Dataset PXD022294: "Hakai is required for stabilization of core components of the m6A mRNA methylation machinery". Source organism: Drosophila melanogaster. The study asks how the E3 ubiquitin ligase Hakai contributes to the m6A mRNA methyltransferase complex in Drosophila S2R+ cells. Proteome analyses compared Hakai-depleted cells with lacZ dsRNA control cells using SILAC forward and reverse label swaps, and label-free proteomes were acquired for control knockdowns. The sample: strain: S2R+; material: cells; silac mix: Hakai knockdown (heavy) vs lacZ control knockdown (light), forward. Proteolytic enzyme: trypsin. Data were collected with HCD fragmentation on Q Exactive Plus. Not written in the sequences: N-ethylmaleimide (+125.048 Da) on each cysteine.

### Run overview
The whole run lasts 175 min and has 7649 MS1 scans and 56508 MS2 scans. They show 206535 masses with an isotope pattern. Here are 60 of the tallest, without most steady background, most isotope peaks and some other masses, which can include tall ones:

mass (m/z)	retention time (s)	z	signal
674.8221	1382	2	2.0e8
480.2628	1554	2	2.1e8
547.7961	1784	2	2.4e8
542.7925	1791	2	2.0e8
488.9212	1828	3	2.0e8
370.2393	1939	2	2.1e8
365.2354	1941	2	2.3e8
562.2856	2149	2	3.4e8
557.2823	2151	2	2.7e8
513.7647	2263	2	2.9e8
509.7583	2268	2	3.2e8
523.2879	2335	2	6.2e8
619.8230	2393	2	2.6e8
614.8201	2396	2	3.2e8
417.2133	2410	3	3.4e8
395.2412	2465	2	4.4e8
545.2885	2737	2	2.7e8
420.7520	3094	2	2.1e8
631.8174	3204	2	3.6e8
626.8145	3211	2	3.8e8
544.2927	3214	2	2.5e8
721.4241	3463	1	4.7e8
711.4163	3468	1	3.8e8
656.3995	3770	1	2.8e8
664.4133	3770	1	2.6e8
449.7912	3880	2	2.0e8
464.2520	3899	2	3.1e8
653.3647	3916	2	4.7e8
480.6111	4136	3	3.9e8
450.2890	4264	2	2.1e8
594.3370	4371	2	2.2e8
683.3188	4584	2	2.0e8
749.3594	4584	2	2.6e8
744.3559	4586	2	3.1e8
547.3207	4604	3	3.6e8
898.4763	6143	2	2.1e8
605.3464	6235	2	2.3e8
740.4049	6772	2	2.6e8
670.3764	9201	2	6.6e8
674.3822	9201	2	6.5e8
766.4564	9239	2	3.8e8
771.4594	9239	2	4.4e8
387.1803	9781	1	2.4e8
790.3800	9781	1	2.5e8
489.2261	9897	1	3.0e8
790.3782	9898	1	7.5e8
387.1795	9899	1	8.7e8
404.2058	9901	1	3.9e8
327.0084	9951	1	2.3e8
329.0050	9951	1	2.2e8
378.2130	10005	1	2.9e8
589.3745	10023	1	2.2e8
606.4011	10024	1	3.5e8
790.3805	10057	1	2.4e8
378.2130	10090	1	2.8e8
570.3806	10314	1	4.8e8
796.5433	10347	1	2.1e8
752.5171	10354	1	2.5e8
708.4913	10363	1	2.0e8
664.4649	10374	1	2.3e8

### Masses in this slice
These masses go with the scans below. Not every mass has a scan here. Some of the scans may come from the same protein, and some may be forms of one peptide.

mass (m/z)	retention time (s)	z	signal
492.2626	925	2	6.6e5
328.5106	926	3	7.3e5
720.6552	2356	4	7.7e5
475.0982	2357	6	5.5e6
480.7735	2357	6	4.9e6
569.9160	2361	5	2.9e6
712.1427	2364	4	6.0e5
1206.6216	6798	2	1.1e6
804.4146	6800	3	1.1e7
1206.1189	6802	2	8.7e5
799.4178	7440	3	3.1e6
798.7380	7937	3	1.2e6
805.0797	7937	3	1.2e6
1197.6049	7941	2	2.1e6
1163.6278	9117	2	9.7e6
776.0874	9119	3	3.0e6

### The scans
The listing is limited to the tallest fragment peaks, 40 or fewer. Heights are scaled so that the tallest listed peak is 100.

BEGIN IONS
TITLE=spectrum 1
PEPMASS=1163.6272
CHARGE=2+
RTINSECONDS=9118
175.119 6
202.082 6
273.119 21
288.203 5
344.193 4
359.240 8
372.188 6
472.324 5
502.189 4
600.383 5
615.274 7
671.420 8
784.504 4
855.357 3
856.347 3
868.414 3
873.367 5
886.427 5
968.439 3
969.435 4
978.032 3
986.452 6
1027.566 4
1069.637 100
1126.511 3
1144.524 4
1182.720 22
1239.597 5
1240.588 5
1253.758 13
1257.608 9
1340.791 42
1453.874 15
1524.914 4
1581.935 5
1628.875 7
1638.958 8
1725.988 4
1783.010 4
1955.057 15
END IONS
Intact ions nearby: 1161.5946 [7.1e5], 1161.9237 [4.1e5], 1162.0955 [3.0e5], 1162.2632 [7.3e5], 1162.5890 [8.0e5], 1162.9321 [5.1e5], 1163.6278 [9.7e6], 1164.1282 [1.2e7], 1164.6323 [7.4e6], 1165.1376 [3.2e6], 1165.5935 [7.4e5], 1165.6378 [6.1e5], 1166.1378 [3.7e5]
Annotation:
* 175.119 = y1
* 288.203 = y2
* 359.240 = y3
* 472.324 = y4
* 600.383 = y5
* 671.420 = y6
* 784.504 = y7
* 1069.637 = y10
* 1182.720 = y11
* 1253.758 = y12
* 1340.791 = y13
* 1453.874 = y14
* 1524.914 = y15
* 1581.935 = y16
* 1638.958 = y17
* 1725.988 = y18
* 1783.010 = y19
* 1955.057 = y21
* 978.032 = y21++
* 1027.566 = y22++
* 202.082 = b2
* 273.119 = b3
* 372.188 = b4
* 873.367 = b11
* 986.452 = b12
* 1144.524 = b14
* 1257.608 = b15
* 855.357 = b11-H2O
* 856.347 = b11-NH3
* 968.439 = b12-H2O
* 969.435 = b12-NH3
* 1126.511 = b14-H2O
* 1239.597 = b15-H2O
* 1240.588 = b15-NH3
* 344.193 = a4
Leading candidate: SNAVN(+0.98)GGSGGAISALPSTLAQLALR
Confidence: good

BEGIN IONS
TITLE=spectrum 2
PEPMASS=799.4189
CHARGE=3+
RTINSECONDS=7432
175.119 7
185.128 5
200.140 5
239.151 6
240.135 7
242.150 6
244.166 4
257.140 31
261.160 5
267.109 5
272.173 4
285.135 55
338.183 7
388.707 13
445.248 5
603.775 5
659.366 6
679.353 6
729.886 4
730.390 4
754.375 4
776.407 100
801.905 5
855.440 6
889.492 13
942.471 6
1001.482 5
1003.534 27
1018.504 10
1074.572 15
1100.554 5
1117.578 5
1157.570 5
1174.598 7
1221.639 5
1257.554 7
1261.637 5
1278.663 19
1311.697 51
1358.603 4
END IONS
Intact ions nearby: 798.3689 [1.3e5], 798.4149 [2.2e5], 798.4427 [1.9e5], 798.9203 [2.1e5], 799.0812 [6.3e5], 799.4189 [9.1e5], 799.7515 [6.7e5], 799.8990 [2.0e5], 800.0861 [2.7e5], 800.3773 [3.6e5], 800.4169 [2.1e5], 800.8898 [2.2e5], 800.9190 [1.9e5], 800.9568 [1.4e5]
Annotation:
* 175.119 = y1
* 338.183 = y2
* 679.353 = y5
* 776.407 = y6
* 388.707 = y6++
* 889.492 = y7
* 445.248 = y7++
* 1003.534 = y8
* 1074.572 = y9
* 1221.639 = y10
* 1278.663 = y11
* 855.440 = b8
* 1018.504 = b9
* 1117.578 = b10
* 1174.598 = b11
* 1261.637 = y11-NH3
* 239.151 = b2-H2O
* 240.135 = b2-NH3
* 1001.482 = b9-NH3
* 1100.554 = b10-NH3
* 1157.570 = b11-NH3
* 801.905 = b15-NH3++
* 185.128 = internal IA
* 242.150 = internal IAG
Leading candidate: QKPMEIAGYVGFANLPNQVYR picked at isotope +1
Confidence: firm

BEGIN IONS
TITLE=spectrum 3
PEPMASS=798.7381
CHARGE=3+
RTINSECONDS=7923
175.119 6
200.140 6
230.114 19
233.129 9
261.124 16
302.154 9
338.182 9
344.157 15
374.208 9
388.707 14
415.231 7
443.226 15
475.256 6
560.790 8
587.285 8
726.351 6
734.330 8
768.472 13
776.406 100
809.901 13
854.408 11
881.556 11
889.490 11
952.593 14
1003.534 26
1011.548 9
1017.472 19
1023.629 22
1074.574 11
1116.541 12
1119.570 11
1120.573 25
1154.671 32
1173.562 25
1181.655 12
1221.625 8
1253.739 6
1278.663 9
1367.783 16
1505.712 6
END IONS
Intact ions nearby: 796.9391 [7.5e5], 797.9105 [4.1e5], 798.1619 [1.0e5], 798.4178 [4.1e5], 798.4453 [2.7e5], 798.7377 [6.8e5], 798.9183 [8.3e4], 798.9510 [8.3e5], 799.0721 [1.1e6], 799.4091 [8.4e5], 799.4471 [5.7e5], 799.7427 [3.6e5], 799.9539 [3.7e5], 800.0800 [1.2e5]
Annotation:
* 175.119 = y1
* 338.182 = y2
* 776.406 = y6
* 388.707 = y6++
* 889.490 = y7
* 1003.534 = y8
* 1074.574 = y9
* 1278.663 = y11
* 726.351 = b6
* 854.408 = b8
* 1017.472 = b9
* 1116.541 = b10
* 1173.562 = b11
* 587.285 = b11++
* 1505.712 = b14
* 809.901 = b15++
Leading candidate: (-17.03)-QKPM(+15.99)EIAGYVGFANLPNQVYR
Confidence: firm

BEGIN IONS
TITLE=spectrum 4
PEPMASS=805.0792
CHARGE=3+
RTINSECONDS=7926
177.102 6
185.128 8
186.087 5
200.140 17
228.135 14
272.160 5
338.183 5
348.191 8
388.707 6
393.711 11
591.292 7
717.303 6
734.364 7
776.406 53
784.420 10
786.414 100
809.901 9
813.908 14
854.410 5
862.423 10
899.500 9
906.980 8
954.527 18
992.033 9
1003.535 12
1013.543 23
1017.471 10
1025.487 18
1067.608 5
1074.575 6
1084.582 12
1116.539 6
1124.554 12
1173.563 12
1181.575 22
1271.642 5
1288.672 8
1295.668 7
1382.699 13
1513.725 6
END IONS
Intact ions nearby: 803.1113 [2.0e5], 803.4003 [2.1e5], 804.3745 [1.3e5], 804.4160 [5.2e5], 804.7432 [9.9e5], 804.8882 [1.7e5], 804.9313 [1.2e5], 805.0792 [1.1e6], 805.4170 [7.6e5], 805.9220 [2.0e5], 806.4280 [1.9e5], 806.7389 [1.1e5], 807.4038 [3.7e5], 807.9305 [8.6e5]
Annotation:
* 338.183 = y2
* 776.406 = y6
* 388.707 = y6++
* 1003.535 = y8
* 1074.575 = y9
* 854.410 = b8-NH3
* 1017.471 = b9-NH3
* 1116.539 = b10-NH3
* 1173.563 = b11-NH3
* 809.901 = b15-NH3++
Leading candidate: QKPM(+15.99)EIAGYVGFANLPNQVYR picked at isotope +2
Confidence: tentative

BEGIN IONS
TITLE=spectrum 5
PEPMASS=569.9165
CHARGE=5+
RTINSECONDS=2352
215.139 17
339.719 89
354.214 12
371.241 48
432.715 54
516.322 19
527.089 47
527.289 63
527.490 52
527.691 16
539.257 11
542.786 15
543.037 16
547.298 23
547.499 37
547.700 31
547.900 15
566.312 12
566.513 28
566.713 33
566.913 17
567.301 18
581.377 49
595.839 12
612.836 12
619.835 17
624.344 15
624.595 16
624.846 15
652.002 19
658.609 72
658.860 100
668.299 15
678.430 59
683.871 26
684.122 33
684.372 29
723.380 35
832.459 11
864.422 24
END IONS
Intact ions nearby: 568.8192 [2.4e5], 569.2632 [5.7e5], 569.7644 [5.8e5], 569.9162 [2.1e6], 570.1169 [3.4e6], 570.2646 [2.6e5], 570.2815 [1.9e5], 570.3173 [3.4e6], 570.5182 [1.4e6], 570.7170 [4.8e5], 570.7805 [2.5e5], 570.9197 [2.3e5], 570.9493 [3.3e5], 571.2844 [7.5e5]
Annotation:
* 371.241 = y3
* 581.377 = y5
* 678.430 = y6
* 339.719 = y6++
* 516.322 = y9++
* 527.089 = y22^5
* 547.298 = y23^5
* 215.139 = b2
* 723.380 = b18+++
* 354.214 = y3-NH3
* 566.312 = precursor-H2O^5
* 566.513 = precursor-NH3^5
* 527.289 = y22^5 isotope
* 527.490 = y22^5 2nd isotope
* 527.691 = y22^5 3rd isotope
* 547.499 = y23^5 isotope
* 547.700 = y23^5 2nd isotope
* 547.900 = y23^5 3rd isotope
* 566.713 = precursor-NH3^5 isotope
* 566.913 = precursor-NH3^5 2nd isotope
Leading candidate: LTHDLQEKEHQQAQKPQKPPLPVR
Confidence: tentative

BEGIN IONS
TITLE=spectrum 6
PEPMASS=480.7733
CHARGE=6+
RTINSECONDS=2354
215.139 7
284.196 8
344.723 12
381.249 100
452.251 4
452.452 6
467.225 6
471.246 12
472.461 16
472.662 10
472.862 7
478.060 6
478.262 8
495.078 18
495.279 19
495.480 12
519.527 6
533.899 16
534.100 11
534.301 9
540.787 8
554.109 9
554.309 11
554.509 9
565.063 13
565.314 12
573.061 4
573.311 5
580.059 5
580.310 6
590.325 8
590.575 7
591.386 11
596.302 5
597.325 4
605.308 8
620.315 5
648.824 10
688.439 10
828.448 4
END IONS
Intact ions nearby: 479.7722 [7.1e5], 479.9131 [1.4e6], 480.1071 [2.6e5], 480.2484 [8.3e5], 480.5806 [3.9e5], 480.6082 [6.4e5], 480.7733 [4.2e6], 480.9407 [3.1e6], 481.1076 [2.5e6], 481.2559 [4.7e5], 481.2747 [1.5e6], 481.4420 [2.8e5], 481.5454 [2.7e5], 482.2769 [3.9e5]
Annotation:
* 284.196 = y2
* 381.249 = y3
* 591.386 = y5
* 688.439 = y6
* 344.723 = y6++
* 215.139 = b2
* 467.225 = b4
* 580.310 = b5
* 620.315 = b10++
* 478.262 = b8-H2O++
Leading candidate: LTHDLQEK(+8.01)EHQQAQK(+8.01)PQK(+8.01)PPLPVR(+10.01)
Confidence: good

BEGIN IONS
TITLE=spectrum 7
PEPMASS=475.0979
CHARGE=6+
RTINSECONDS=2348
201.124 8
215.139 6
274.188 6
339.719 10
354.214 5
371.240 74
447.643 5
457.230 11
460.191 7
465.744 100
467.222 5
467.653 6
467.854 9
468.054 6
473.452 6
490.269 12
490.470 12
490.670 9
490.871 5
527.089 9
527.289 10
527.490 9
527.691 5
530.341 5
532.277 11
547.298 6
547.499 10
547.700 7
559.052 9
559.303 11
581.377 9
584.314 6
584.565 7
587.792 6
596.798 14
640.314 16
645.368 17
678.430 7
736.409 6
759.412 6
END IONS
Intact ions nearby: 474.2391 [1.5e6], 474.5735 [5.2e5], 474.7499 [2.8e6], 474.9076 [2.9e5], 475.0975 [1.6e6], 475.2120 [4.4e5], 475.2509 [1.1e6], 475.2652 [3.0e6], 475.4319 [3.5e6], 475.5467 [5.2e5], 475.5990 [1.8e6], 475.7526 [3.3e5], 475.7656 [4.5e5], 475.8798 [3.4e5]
Annotation:
* 274.188 = y2
* 371.240 = y3
* 581.377 = y5
* 678.430 = y6
* 339.719 = y6++
* 215.139 = b2
* 467.222 = b4
* 354.214 = y3-NH3
Leading candidate: LTHDLQEKEHQQAQKPQKPPLPVR
Confidence: good

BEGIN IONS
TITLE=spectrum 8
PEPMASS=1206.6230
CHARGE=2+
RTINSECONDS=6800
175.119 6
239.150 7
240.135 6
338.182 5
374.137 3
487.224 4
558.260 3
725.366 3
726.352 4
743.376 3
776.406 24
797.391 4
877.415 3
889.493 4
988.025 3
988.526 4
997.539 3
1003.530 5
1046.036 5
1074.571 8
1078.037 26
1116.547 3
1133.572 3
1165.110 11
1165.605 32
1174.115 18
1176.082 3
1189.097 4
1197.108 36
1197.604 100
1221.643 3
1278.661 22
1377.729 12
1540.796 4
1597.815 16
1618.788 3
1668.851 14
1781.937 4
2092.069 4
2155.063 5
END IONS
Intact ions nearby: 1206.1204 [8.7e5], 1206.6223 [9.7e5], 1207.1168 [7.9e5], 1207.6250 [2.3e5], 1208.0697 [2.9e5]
Annotation:
* 175.119 = y1
* 338.182 = y2
* 776.406 = y6
* 889.493 = y7
* 1003.530 = y8
* 1074.571 = y9
* 1221.643 = y10
* 1278.661 = y11
* 1377.729 = y12
* 1540.796 = y13
* 1597.815 = y14
* 1668.851 = y15
* 1781.937 = y16
* 2155.063 = y19
* 1078.037 = y19++
* 743.376 = b6
* 1133.572 = b10
* 1046.036 = y19-CH4SO++
* 239.150 = b2-H2O
* 240.135 = b2-NH3
* 725.366 = b6-H2O
* 726.352 = b6-NH3
* 797.391 = b7-NH3
* 1116.547 = b10-NH3
* 1618.788 = b15-NH3
* 1174.115 = precursor-CH4SO++
* 1197.108 = precursor-H2O++
* 1197.604 = precursor-NH3++
* 374.137 = internal PM(+15.99)E
* 487.224 = internal PM(+15.99)EI
* 558.260 = internal PM(+15.99)EIA
Leading candidate: QKPM(+15.99)EIAGYVGFANLPNQVYR picked at isotope +1
Confidence: firm

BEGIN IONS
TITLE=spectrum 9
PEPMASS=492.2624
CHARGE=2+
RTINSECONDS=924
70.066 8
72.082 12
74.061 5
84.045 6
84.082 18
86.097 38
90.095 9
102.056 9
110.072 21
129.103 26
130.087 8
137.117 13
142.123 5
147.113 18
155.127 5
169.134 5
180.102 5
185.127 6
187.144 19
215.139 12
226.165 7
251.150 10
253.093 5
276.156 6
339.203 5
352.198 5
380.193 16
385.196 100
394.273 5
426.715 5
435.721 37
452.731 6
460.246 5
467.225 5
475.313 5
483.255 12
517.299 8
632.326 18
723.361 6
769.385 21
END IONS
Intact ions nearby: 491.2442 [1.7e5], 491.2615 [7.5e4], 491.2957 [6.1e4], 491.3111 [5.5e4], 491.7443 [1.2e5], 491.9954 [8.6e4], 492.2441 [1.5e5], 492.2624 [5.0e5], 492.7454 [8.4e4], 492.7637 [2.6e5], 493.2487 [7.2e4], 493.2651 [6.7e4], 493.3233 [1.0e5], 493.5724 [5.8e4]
Annotation:
* 147.113 = y1
* 276.156 = y2
* 517.299 = y4
* 632.326 = y5
* 769.385 = y6
* 385.196 = y6++
* 435.721 = y7++
* 215.139 = b2
* 352.198 = b3
* 467.225 = b4
* 129.103 = y1-H2O
* 130.087 = y1-NH3
* 426.715 = y7-H2O++
* 187.144 = a2
* 483.255 = precursor-H2O++
* 253.093 = internal HD
* 74.061 = immonium T
* 84.045 = immonium E-H2O
* 84.082 = immonium K-NH3
* 86.097 = immonium L/I
* 102.056 = immonium E
* 110.072 = immonium H
Leading candidate: LTHDLQEK
Confidence: firm

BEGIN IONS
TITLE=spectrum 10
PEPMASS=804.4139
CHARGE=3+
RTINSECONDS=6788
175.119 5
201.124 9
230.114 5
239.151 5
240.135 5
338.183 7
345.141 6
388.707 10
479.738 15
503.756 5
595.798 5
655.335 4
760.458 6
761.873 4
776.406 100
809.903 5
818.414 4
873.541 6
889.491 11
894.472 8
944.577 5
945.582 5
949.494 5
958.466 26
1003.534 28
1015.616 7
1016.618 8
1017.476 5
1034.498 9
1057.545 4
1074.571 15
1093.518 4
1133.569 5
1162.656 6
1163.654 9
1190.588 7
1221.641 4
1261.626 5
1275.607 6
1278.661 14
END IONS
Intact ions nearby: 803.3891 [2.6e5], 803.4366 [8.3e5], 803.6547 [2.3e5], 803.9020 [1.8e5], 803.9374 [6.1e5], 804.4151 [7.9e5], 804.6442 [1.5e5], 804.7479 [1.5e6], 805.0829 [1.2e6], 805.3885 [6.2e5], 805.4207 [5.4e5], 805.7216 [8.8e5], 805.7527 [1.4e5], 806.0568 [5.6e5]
Against scan 3, the neutral mass is about 17.03 Da heavier. Recurring here: scan 3's y1, y2, y6, y6++, y7, y8, y9 and y11. Moved by the same mass, divided by the ion's charge: scan 3's b9 to 1034.498, b10 to 1133.569, b11 to 1190.588, b11++ to 595.798, b15++ to 818.414.
Annotation:
* 175.119 = y1
* 338.183 = y2
* 776.406 = y6
* 388.707 = y6++
* 889.491 = y7
* 1003.534 = y8
* 1074.571 = y9
* 1221.641 = y10
* 1278.661 = y11
* 1034.498 = b9
* 1133.569 = b10
* 1190.588 = b11
* 595.798 = b11++
* 761.873 = b14++
* 818.414 = b15++
* 1057.545 = y9-NH3
* 1261.626 = y11-NH3
* 239.151 = b2-H2O
* 240.135 = b2-NH3
* 1017.476 = b9-NH3
* 809.903 = b15-NH3++
Leading candidate: QKPM(+15.99)EIAGYVGFANLPNQVYR
Confidence: good

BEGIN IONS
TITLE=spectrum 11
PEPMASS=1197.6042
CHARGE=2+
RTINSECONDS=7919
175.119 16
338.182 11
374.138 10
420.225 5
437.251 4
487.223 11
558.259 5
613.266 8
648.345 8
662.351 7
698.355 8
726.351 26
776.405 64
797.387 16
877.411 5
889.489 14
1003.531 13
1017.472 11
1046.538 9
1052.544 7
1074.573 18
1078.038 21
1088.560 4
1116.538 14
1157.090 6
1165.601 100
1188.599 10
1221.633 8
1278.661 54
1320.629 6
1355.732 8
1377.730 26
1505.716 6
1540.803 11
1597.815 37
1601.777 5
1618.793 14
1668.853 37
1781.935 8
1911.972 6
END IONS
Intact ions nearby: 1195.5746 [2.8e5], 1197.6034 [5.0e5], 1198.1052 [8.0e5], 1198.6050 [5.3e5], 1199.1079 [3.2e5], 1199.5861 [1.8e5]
Same neutral mass as scan 3, in a different charge state and at about the same time. Shared peaks include scan 3's b14, y1, y2, y6, y7, y8, y9 and y11.
Annotation:
* 175.119 = y1
* 338.182 = y2
* 437.251 = y3
* 776.405 = y6
* 889.489 = y7
* 1003.531 = y8
* 1074.573 = y9
* 1221.633 = y10
* 1278.661 = y11
* 1377.730 = y12
* 1540.803 = y13
* 1597.815 = y14
* 1668.853 = y15
* 1781.935 = y16
* 1078.038 = y19++
* 613.266 = b5
* 726.351 = b6
* 797.387 = b7
* 1017.472 = b9
* 1116.538 = b10
* 1320.629 = b12
* 1505.716 = b14
* 1618.793 = b15
* 420.225 = y3-NH3
* 662.351 = b6-CH4SO
* 1052.544 = b10-CH4SO
* 1601.777 = b15-NH3
* 698.355 = a6
* 1165.601 = precursor-CH4SO++
* 1188.599 = precursor-H2O++
* 374.138 = internal PM(+15.99)E
* 487.223 = internal PM(+15.99)EI
* 558.259 = internal PM(+15.99)EIA
Leading candidate: (-17.03)-QKPM(+15.99)EIAGYVGFANLPNQVYR
Confidence: firm

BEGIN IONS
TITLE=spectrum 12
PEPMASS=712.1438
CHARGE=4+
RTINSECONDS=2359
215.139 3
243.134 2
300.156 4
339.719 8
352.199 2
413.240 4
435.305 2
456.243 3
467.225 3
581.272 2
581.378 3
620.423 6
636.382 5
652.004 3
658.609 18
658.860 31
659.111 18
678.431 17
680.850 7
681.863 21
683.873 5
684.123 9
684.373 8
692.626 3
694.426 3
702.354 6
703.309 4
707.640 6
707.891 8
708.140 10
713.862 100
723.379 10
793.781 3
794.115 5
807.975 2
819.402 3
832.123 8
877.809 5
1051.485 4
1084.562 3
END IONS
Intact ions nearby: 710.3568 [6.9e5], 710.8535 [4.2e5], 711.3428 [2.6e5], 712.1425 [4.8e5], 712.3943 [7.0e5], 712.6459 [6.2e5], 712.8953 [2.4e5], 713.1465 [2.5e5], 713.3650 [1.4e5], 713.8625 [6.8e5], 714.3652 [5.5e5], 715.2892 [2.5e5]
Same neutral mass as scan 7, in a different charge state and at about the same time. Shared peaks include that scan's b2, b4, y5, y6 and y6++.
Annotation:
* 581.378 = y5
* 678.431 = y6
* 339.719 = y6++
* 807.975 = y14++
* 793.781 = y20+++
* 832.123 = y21+++
* 877.809 = y22+++
* 658.609 = y22++++
* 683.873 = y23++++
* 215.139 = b2
* 352.199 = b3
* 467.225 = b4
* 1084.562 = b18++
* 723.379 = b18+++
* 819.402 = b7-H2O
* 707.640 = precursor-H2O++++
* 707.891 = precursor-NH3++++
* 658.860 = y22++++ isotope
* 659.111 = y22++++ 2nd isotope
* 684.123 = y23++++ isotope
* 684.373 = y23++++ 2nd isotope
* 708.140 = precursor-NH3++++ isotope
* 794.115 = y20+++ isotope
Leading candidate: LTHDLQEKEHQQAQKPQKPPLPVR
Confidence: good

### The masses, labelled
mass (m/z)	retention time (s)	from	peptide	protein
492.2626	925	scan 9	LTHDLQEK	pnut
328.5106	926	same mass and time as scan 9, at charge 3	LTHDLQEK	pnut
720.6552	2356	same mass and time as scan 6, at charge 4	LTHDLQEK(+8.01)EHQQAQK(+8.01)PQK(+8.01)PPLPVR(+10.01)	pnut
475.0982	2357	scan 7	LTHDLQEKEHQQAQKPQKPPLPVR	pnut
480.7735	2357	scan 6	LTHDLQEK(+8.01)EHQQAQK(+8.01)PQK(+8.01)PPLPVR(+10.01)	pnut
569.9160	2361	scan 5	LTHDLQEKEHQQAQKPQKPPLPVR (uncertain)	pnut, if the peptide is right
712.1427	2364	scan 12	LTHDLQEKEHQQAQKPQKPPLPVR	pnut
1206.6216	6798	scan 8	QKPM(+15.99)EIAGYVGFANLPNQVYR picked at isotope +1	pnut
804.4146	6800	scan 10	QKPM(+15.99)EIAGYVGFANLPNQVYR	pnut
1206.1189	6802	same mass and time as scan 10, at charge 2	QKPM(+15.99)EIAGYVGFANLPNQVYR	pnut
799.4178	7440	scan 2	QKPMEIAGYVGFANLPNQVYR picked at isotope +1	pnut
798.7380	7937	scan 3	(-17.03)-QKPM(+15.99)EIAGYVGFANLPNQVYR	pnut
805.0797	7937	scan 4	QKPM(+15.99)EIAGYVGFANLPNQVYR picked at isotope +2 (uncertain)	pnut, if the peptide is right
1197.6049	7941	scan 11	(-17.03)-QKPM(+15.99)EIAGYVGFANLPNQVYR	pnut
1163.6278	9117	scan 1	SNAVN(+0.98)GGSGGAISALPSTLAQLALR	pnut
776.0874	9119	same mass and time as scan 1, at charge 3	SNAVN(+0.98)GGSGGAISALPSTLAQLALR	pnut

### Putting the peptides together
- Scans 1, 2, 3, 6, 7, 8, 9, 10, 11 and 12: 4 peptides of Protein peanut (pnut, P40797). These scans cover residues 6-30 and 90-134 of its 539 residues. Scans 4 and 5 may belong here too.